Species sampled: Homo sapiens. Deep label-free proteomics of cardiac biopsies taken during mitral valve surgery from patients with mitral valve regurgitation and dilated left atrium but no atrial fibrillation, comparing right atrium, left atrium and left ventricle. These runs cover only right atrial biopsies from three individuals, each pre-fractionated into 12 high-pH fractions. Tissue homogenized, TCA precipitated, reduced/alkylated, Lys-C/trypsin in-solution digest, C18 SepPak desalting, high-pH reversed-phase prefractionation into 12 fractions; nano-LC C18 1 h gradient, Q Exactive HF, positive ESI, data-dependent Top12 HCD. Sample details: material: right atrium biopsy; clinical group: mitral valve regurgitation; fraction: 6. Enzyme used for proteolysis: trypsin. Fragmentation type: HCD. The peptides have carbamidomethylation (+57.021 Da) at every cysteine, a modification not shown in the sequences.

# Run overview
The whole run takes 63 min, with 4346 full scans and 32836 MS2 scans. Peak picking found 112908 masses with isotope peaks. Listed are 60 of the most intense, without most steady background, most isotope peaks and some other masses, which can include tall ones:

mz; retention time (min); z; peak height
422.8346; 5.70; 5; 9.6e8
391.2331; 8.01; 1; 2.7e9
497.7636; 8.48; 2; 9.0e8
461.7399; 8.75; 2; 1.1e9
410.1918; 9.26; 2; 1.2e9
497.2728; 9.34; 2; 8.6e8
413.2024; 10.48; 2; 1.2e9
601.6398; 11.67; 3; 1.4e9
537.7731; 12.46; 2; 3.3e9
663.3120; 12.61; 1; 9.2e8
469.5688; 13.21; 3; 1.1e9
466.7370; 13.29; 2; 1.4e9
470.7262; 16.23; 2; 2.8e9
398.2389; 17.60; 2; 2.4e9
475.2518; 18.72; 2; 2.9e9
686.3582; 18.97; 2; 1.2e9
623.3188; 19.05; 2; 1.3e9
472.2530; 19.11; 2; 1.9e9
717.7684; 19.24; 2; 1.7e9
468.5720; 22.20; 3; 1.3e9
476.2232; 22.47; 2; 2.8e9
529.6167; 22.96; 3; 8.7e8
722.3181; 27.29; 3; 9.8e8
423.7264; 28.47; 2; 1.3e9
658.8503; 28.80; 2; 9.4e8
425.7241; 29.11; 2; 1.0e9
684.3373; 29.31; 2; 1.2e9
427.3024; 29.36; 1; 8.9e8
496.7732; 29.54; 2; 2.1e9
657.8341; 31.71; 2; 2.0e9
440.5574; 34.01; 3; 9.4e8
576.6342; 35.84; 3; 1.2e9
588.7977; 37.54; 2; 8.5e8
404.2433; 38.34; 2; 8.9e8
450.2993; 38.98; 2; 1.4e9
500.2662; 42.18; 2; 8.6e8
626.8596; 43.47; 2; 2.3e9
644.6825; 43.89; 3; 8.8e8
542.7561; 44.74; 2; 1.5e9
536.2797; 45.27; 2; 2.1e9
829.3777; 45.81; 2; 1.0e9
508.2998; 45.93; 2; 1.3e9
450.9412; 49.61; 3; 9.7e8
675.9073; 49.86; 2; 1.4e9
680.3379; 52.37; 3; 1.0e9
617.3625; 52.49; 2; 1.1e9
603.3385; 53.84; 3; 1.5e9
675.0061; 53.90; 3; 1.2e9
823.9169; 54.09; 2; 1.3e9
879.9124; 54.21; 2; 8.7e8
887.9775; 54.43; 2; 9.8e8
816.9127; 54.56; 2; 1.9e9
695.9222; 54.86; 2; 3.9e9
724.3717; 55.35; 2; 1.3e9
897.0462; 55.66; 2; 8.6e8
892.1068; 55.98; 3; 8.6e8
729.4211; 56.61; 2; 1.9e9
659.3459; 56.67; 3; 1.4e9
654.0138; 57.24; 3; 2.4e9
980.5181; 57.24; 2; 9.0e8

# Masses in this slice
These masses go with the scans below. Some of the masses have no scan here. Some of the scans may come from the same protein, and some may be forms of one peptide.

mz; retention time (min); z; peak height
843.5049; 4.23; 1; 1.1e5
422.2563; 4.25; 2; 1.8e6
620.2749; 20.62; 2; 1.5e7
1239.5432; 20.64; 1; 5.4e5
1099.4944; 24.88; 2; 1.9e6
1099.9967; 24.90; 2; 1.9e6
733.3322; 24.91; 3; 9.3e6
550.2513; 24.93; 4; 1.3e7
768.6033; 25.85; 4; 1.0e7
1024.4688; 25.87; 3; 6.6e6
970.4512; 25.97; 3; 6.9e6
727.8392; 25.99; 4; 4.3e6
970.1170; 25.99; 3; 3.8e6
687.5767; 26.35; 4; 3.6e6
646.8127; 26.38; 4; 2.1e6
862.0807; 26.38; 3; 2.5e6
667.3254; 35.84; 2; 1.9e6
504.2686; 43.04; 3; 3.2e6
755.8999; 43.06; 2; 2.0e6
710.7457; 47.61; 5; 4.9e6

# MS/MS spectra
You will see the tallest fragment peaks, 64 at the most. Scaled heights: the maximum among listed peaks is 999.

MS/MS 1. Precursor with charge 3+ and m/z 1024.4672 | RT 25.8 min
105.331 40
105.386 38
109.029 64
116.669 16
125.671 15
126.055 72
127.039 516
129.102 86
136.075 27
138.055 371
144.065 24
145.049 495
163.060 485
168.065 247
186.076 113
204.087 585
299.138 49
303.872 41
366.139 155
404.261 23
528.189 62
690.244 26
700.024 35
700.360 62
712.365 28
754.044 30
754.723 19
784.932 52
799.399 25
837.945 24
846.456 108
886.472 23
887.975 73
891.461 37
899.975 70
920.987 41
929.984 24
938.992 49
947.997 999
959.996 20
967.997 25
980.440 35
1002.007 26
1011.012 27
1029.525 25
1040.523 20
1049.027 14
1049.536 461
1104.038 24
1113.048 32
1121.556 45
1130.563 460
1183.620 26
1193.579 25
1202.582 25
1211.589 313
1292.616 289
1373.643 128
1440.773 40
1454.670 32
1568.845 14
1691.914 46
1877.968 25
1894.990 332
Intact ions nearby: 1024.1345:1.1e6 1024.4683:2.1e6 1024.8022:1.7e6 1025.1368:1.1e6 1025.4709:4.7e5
Peptide: YYKGSLSYLN(HexNAc2Hex6)VTRK at M+1
Chance of being right: 90%
From: Cathepsin D (CTSD, P07339)
What each peak is: 404.261 [y3], 712.365 [b6], 799.399 [b7], 129.102 [y1-18], 299.138 [a2], 138.055 [oxonium HexNAc fragment], 144.065 [oxonium HexNAc fragment], 168.065 [oxonium HexNAc-2H2O], 186.076 [oxonium HexNAc-H2O], 204.087 [oxonium HexNAc], 366.139 [oxonium HexHexNAc], 528.189 [oxonium Hex2HexNAc], 700.024 [Y2^3+], 754.044 [Y3^3+], 846.456 [Y0^2+], 947.997 [Y1^2+], 1049.536 [Y2^2+], 1130.563 [Y3^2+], 1211.589 [Y4^2+], 1292.616 [Y5^2+], 1691.914 [Y0], 1894.990 [Y1], 136.075 [imm Y], 700.360 [Y2^3+ iso1]

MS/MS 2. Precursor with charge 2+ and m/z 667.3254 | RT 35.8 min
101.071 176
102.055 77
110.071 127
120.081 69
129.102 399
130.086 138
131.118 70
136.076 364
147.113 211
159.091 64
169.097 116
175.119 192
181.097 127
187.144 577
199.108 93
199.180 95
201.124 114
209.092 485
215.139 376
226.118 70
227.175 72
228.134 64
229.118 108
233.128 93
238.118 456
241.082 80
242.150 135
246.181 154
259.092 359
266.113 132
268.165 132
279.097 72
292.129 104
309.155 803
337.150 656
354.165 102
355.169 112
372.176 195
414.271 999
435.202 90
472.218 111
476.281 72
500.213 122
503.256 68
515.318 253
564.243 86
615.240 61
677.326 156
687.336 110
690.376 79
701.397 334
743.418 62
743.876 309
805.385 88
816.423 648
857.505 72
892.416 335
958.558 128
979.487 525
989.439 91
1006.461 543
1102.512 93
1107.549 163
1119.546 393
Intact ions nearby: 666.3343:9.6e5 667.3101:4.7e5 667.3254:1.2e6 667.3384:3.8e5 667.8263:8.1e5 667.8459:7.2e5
Peptide: EPGAYDWTPAVK
Chance of being right: 99%
From: Indolethylamine N-methyltransferase (INMT, O95050)
What each peak is: 147.113 [y1], 246.181 [y2], 414.271 [y4], 515.318 [y5], 701.397 [y6], 816.423 [y7], 979.487 [y8], 1107.549 [y10], 129.102 [y1-18], 130.086 [y1-17], 209.092 [b2-18], 266.113 [b3-18], 337.150 [b4-18], 500.213 [b5-18], 615.240 [b6-18], 102.055 [a1], 199.108 [a2], 226.118 [PGA internal], 268.165 [PAV internal], 292.129 [GAY internal], 136.076 [imm Y], 159.091 [imm W]

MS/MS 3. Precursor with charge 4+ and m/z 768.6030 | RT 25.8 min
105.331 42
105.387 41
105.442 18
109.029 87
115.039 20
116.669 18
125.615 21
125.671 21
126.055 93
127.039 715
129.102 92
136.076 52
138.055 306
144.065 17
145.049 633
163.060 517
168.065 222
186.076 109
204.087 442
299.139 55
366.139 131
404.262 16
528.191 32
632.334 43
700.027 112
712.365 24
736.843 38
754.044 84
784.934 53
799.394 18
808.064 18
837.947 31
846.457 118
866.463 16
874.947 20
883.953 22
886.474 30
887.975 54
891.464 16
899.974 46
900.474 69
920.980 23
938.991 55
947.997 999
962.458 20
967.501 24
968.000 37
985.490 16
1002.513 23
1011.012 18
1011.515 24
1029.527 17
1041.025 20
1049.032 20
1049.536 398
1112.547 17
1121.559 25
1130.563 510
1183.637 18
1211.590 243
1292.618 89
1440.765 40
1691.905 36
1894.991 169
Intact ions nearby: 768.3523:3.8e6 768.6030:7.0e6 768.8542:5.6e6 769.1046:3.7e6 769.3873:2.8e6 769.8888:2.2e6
Peptide: YYKGSLSYLN(HexNAc2Hex6)VTRK at M+1
Chance of being right: 90%
From: Cathepsin D (CTSD, P07339)
What each peak is: 404.262 [y3], 712.365 [b6], 799.394 [b7], 962.458 [b8], 129.102 [y1-18], 299.139 [a2], 138.055 [oxonium HexNAc fragment], 144.065 [oxonium HexNAc fragment], 168.065 [oxonium HexNAc-2H2O], 186.076 [oxonium HexNAc-H2O], 204.087 [oxonium HexNAc], 366.139 [oxonium HexHexNAc], 528.191 [oxonium Hex2HexNAc], 632.334 [Y1^3+], 700.027 [Y2^3+], 754.044 [Y3^3+], 808.064 [Y4^3+], 846.457 [Y0^2+], 947.997 [Y1^2+], 1049.536 [Y2^2+], 1130.563 [Y3^2+], 1211.590 [Y4^2+], 1292.618 [Y5^2+], 1691.905 [Y0], 1894.991 [Y1], 136.076 [imm Y]

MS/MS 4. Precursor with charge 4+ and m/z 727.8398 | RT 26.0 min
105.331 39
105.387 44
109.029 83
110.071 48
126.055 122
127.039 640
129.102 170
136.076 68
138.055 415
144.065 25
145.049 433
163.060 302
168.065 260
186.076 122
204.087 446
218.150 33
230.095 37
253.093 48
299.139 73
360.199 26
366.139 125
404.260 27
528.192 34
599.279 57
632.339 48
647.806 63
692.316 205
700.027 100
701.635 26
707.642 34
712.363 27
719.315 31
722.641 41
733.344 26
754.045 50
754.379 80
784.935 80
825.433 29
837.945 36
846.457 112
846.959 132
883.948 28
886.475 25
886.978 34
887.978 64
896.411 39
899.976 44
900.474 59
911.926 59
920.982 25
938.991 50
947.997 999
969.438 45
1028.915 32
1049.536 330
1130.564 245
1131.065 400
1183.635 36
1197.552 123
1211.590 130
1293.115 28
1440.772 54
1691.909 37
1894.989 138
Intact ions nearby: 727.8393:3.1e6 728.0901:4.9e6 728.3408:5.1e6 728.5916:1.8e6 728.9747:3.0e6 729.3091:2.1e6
Peptide: YYKGSLSYLN(HexNAc2Hex5)VTRK
Chance of being right: 90%
From: Cathepsin D (CTSD, P07339)
What each peak is: 404.260 [y3], 599.279 [b5], 712.363 [b6], 129.102 [y1-18], 299.139 [a2], 138.055 [oxonium HexNAc fragment], 144.065 [oxonium HexNAc fragment], 168.065 [oxonium HexNAc-2H2O], 186.076 [oxonium HexNAc-H2O], 204.087 [oxonium HexNAc], 366.139 [oxonium HexHexNAc], 528.192 [oxonium Hex2HexNAc], 632.339 [Y1^3+], 700.027 [Y2^3+], 754.045 [Y3^3+], 846.457 [Y0^2+], 947.997 [Y1^2+], 1049.536 [Y2^2+], 1130.564 [Y3^2+], 1211.590 [Y4^2+], 1691.909 [Y0], 1894.989 [Y1], 136.076 [imm Y], 754.379 [Y3^3+ iso1], 846.959 [Y0^2+ iso1], 1131.065 [Y3^2+ iso1]

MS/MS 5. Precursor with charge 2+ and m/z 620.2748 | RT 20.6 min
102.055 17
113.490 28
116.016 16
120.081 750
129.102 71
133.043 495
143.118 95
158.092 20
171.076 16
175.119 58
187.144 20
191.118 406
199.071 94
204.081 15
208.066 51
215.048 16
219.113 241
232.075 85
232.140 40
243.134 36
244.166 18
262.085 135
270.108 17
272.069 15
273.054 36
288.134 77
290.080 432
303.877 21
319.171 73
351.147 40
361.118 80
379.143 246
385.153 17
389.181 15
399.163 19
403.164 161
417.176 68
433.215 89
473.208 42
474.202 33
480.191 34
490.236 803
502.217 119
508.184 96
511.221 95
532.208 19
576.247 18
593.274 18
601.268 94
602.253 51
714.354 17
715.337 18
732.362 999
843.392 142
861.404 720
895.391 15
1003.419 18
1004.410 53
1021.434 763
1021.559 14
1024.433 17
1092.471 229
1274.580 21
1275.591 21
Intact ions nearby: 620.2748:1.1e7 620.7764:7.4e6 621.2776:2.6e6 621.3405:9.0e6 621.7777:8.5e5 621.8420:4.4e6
Peptide: FACELEGNSGR
Chance of being right: 99%
From: Indolethylamine N-methyltransferase (INMT, O95050)
What each peak is: 175.119 [y1], 232.140 [y2], 319.171 [y3], 433.215 [y4], 490.236 [y5], 732.362 [y7], 861.404 [y8], 1021.434 [y9], 511.221 [y9^2+], 1092.471 [y10], 219.113 [b2], 379.143 [b3], 508.184 [b4], 158.092 [y1-17], 473.208 [y5-17], 601.268 [y6-18], 602.253 [y6-17], 714.354 [y7-18], 715.337 [y7-17], 843.392 [y8-18], 1003.419 [y9-18], 1004.410 [y9-17], 502.217 [y9-18^2+], 191.118 [a2], 351.147 [a3], 480.191 [a4], 204.081 [AC-28 internal], 232.075 [AC internal], 243.134 [EL internal], 262.085 [CE-28 internal], 272.069 [CE-18 internal], 290.080 [CE internal], 361.118 [ACE internal], 385.153 [CEL-18 internal], 403.164 [CEL internal], 474.202 [ACEL internal], 532.208 [CELE internal], 102.055 [imm E], 120.081 [imm F], 133.043 [imm C(cam)]

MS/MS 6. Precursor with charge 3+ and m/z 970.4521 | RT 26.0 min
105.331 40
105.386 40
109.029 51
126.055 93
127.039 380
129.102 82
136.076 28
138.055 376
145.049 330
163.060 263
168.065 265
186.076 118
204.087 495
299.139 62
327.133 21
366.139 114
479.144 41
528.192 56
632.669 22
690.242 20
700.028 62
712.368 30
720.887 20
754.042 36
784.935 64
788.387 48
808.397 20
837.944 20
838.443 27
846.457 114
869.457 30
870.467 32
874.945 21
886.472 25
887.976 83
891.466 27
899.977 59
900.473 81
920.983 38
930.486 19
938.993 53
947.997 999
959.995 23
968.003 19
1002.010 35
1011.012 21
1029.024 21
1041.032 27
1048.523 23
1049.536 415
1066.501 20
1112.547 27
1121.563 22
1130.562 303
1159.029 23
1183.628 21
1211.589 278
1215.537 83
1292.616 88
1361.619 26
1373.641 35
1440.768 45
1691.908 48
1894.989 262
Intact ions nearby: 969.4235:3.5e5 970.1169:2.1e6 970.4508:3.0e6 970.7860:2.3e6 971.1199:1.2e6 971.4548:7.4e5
Peptide: no peptide assigned

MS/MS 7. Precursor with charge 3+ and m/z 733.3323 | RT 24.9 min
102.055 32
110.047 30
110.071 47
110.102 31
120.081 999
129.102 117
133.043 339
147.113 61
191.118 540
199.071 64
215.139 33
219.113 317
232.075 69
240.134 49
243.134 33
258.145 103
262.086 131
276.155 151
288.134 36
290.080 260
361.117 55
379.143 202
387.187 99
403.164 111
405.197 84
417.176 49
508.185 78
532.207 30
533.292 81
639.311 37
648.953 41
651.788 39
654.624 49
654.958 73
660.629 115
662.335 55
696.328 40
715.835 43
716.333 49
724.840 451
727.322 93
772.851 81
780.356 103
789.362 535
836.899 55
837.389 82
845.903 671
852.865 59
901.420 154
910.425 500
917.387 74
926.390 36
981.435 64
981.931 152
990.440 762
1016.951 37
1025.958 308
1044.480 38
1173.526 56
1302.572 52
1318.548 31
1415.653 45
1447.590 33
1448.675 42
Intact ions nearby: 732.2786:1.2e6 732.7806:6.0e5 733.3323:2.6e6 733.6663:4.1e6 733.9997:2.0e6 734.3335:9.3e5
Compared with scan 5, this peptide measures about 958.44 Da heavier. Shared peaks include that scan's b2, b3 and b4. Moved by the same mass, divided by the ion's charge: scan 5's y5 to 1448.675 (y12 here), y9^2+ to 990.440 (y16^2+ here).
Peptide: FACELEGNSGRWEEKEEK
Chance of being right: 99%
From: Indolethylamine N-methyltransferase (INMT, O95050)
What each peak is: 147.113 [y1], 276.155 [y2], 405.197 [y3], 533.292 [y4], 662.335 [y5], 639.311 [y10^2+], 696.328 [y11^2+], 1448.675 [y12], 724.840 [y12^2+], 789.362 [y13^2+], 845.903 [y14^2+], 910.425 [y15^2+], 990.440 [y16^2+], 660.629 [y16^3+], 1025.958 [y17^2+], 219.113 [b2], 379.143 [b3], 508.185 [b4], 129.102 [y1-18], 258.145 [y2-18], 387.187 [y3-18], 715.835 [y12-18^2+], 716.333 [y12-17^2+], 780.356 [y13-18^2+], 836.899 [y14-18^2+], 837.389 [y14-17^2+], 901.420 [y15-18^2+], 981.435 [y16-18^2+], 981.931 [y16-17^2+], 1016.951 [y17-18^2+], 191.118 [a2], 727.322 [parent-18^3+], 215.139 [EL-28 internal], 232.075 [AC internal], 243.134 [EL internal], 262.086 [CE-28 internal], 290.080 [CE internal], 361.117 [ACE internal], 403.164 [CEL internal], 532.207 [CELE internal], 102.055 [imm E], 120.081 [imm F], 133.043 [imm C(cam)]

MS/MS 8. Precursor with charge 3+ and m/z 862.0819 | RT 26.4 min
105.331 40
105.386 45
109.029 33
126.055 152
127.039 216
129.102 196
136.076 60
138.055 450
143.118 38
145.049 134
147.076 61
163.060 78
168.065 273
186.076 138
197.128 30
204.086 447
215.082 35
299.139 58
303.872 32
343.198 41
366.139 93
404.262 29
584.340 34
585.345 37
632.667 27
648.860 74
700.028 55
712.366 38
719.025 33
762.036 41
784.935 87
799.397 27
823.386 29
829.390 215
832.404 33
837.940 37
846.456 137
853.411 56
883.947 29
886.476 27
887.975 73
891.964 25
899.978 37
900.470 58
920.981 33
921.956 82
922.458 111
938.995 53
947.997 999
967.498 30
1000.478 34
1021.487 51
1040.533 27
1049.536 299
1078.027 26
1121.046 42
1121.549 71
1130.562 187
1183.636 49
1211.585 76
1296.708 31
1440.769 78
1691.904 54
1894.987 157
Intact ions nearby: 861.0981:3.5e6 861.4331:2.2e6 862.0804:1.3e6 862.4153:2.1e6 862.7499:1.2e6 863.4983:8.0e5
Peptide: YYKGSLSYLN(HexNAc2Hex3)VTRK
Chance of being right: 90%
From: Cathepsin D (CTSD, P07339)
What each peak is: 404.262 [y3], 712.366 [b6], 799.397 [b7], 129.102 [y1-18], 299.139 [a2], 138.055 [oxonium HexNAc fragment], 168.065 [oxonium HexNAc-2H2O], 186.076 [oxonium HexNAc-H2O], 204.086 [oxonium HexNAc], 366.139 [oxonium HexHexNAc], 700.028 [Y2^3+], 846.456 [Y0^2+], 947.997 [Y1^2+], 1049.536 [Y2^2+], 1130.562 [Y3^2+], 1211.585 [Y4^2+], 1691.904 [Y0], 1894.987 [Y1], 136.076 [imm Y]

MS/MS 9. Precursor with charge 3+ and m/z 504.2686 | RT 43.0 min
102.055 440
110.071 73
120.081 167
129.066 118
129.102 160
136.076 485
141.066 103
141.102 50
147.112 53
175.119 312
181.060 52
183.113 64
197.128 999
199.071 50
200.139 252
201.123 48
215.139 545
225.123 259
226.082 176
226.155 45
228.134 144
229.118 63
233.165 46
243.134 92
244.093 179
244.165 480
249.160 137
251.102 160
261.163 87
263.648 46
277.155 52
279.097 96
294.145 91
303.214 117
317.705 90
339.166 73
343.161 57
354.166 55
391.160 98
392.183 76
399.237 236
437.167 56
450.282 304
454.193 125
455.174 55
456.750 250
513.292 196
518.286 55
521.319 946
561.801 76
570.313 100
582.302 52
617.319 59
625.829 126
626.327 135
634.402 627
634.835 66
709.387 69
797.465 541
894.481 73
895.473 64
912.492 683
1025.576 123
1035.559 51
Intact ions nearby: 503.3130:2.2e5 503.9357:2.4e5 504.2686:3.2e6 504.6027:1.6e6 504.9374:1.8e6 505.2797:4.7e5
Peptide: ELENLDYLAFKR
Chance of being right: 99%
From: Catenin alpha-3 (CTNNA3, Q9UI47)
What each peak is: 175.119 [y1], 303.214 [y2], 450.282 [y3], 521.319 [y4], 261.163 [y4^2+], 634.402 [y5], 317.705 [y5^2+], 797.465 [y6], 399.237 [y6^2+], 912.492 [y7], 456.750 [y7^2+], 1025.576 [y8], 513.292 [y8^2+], 570.313 [y9^2+], 634.835 [y10^2+], 243.134 [b2], 894.481 [y7-18], 895.473 [y7-17], 561.801 [y9-17^2+], 625.829 [y10-18^2+], 626.327 [y10-17^2+], 225.123 [b2-18], 354.166 [b3-18], 102.055 [a1], 215.139 [a2], 200.139 [NL-28 internal], 201.123 [LD-28 internal], 226.082 [EN-18 internal], 228.134 [NL internal], 229.118 [LD internal], 244.093 [EN internal], 249.160 [YL-28 internal], 251.102 [DY-28 internal], 277.155 [YL internal], 279.097 [DY internal], 343.161 [NLD internal], 392.183 [LDY internal], 120.081 [imm F], 136.076 [imm Y]

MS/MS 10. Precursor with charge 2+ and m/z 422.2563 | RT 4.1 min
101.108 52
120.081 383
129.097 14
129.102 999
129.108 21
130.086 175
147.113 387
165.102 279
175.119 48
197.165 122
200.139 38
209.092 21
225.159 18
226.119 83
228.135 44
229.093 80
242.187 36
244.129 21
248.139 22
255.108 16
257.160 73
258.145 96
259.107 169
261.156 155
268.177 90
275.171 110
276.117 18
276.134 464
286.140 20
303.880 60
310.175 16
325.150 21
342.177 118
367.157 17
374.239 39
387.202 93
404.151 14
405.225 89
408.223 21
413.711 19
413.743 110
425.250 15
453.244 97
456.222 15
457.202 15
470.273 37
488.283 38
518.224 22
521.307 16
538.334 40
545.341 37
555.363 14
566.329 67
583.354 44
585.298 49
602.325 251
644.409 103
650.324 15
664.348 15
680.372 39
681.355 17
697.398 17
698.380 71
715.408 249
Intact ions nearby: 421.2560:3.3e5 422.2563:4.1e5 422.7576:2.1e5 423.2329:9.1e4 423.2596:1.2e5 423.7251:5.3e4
Peptide: KINNLNK
Chance of being right: 90%
Other possibilities: KLNNLNK, 10%
From: KIF-binding protein (KIFBP, Q96EK5) (or a close relative)
What each peak is (best match): 147.113 [y1], 261.156 [y2], 374.239 [y3], 488.283 [y4], 602.325 [y5], 715.408 [y6], 242.187 [b2], 470.273 [b4], 583.354 [b5], 697.398 [b6], 129.102 [y1-18], 130.086 [y1-17], 244.129 [y2-17], 585.298 [y5-17], 698.380 [y6-17], 225.159 [b2-17], 453.244 [b4-17], 566.329 [b5-17], 680.372 [b6-17], 101.108 [a1], 555.363 [a5], 413.743 [parent-17^2+], 342.177 [INN internal], 456.222 [NNLN internal]

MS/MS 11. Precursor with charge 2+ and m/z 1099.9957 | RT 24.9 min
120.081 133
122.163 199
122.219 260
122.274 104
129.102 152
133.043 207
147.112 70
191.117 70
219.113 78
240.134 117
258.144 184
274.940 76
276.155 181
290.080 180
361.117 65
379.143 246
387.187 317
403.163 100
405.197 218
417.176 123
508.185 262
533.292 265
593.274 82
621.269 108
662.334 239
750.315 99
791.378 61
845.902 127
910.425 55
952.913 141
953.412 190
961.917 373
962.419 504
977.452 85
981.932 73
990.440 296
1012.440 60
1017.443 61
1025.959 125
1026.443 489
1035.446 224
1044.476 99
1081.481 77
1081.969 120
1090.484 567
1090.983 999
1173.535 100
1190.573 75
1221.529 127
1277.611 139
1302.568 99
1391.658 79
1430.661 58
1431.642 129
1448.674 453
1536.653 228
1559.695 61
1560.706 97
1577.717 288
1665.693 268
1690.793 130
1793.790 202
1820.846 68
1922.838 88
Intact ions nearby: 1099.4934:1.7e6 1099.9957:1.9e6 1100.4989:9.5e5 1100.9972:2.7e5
Peptide: FACELEGNSGRWEEKEEK at M+1
Chance of being right: 99%
From: Indolethylamine N-methyltransferase (INMT, O95050)
What each peak is: 147.112 [y1], 276.155 [y2], 405.197 [y3], 533.292 [y4], 662.334 [y5], 791.378 [y6], 977.452 [y7], 1190.573 [y9], 1277.611 [y10], 1391.658 [y11], 1448.674 [y12], 1577.717 [y13], 1690.793 [y14], 845.902 [y14^2+], 910.425 [y15^2+], 990.440 [y16^2+], 1025.959 [y17^2+], 219.113 [b2], 379.143 [b3], 508.185 [b4], 621.269 [b5], 750.315 [b6], 1221.529 [b11], 1536.653 [b13], 1665.693 [b14], 1793.790 [b15], 1922.838 [b16], 961.917 [b16^2+], 1026.443 [b17^2+], 129.102 [y1-18], 258.144 [y2-18], 387.187 [y3-18], 1430.661 [y12-18], 1431.642 [y12-17], 1559.695 [y13-18], 981.932 [y16-17^2+], 952.913 [b16-18^2+], 953.412 [b16-17^2+], 1017.443 [b17-18^2+], 191.117 [a2], 593.274 [a5], 1090.484 [parent-18^2+], 1090.983 [parent-17^2+], 290.080 [CE internal], 361.117 [ACE internal], 403.163 [CEL internal], 120.081 [imm F], 133.043 [imm C(cam)], 962.419 [b16^2+ iso1], 1560.706 [y13-18 iso1]

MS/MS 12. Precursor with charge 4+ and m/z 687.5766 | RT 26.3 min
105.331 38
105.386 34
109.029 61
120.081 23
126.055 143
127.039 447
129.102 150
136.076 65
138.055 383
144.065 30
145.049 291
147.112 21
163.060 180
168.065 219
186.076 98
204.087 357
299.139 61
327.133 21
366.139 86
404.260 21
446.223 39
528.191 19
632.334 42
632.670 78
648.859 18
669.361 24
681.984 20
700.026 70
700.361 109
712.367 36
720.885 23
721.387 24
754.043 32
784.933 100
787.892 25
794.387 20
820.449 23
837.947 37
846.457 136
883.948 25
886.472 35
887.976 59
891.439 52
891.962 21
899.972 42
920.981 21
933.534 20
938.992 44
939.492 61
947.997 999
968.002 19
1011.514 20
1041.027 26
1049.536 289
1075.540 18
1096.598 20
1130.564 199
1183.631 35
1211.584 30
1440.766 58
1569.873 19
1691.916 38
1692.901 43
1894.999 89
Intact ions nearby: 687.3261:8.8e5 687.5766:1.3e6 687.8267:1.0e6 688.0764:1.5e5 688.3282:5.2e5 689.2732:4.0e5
Peptide: YYKGSLSYLN(HexNAc2Hex4)VTRK at M+1
Chance of being right: 90%
From: Cathepsin D (CTSD, P07339)
What each peak is: 147.112 [y1], 404.260 [y3], 327.133 [b2], 712.367 [b6], 1075.540 [b9], 129.102 [y1-18], 299.139 [a2], 138.055 [oxonium HexNAc fragment], 144.065 [oxonium HexNAc fragment], 168.065 [oxonium HexNAc-2H2O], 186.076 [oxonium HexNAc-H2O], 204.087 [oxonium HexNAc], 366.139 [oxonium HexHexNAc], 528.191 [oxonium Hex2HexNAc], 632.334 [Y1^3+], 700.026 [Y2^3+], 754.043 [Y3^3+], 846.457 [Y0^2+], 947.997 [Y1^2+], 1049.536 [Y2^2+], 1130.564 [Y3^2+], 1211.584 [Y4^2+], 1691.916 [Y0], 1894.999 [Y1], 136.076 [imm Y], 632.670 [Y1^3+ iso1], 700.361 [Y2^3+ iso1]

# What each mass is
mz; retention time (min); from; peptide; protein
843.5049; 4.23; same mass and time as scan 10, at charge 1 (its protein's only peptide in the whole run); KINNLNK; KIFBP (or a close relative) (rests on one peptide)
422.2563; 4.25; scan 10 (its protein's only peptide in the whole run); KINNLNK; KIFBP (or a close relative) (rests on one peptide)
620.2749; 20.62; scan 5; FACELEGNSGR; INMT
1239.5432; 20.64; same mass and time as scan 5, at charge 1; FACELEGNSGR; INMT
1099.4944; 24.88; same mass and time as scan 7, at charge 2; FACELEGNSGRWEEKEEK; INMT
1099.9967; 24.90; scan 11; FACELEGNSGRWEEKEEK at M+1; INMT
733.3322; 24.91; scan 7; FACELEGNSGRWEEKEEK; INMT
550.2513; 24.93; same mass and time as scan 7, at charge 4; FACELEGNSGRWEEKEEK; INMT
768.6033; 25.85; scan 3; YYKGSLSYLN(HexNAc2Hex6)VTRK at M+1; CTSD
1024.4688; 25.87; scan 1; YYKGSLSYLN(HexNAc2Hex6)VTRK at M+1; CTSD
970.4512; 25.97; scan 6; unknown; -
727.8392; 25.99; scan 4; YYKGSLSYLN(HexNAc2Hex5)VTRK; CTSD
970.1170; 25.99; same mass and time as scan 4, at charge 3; YYKGSLSYLN(HexNAc2Hex5)VTRK; CTSD
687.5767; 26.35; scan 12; YYKGSLSYLN(HexNAc2Hex4)VTRK at M+1; CTSD
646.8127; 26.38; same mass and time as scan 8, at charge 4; YYKGSLSYLN(HexNAc2Hex3)VTRK; CTSD
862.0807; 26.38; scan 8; YYKGSLSYLN(HexNAc2Hex3)VTRK; CTSD
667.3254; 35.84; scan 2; EPGAYDWTPAVK; INMT
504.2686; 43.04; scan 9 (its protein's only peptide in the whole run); ELENLDYLAFKR; CTNNA3 (rests on one peptide)
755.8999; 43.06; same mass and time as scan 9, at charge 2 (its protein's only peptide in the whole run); ELENLDYLAFKR; CTNNA3 (rests on one peptide)
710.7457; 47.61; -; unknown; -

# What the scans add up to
- Scans 2, 5, 7 and 11: 3 peptides of Indolethylamine N-methyltransferase (INMT, O95050). These scans cover residues 101-130 of its 263 residues.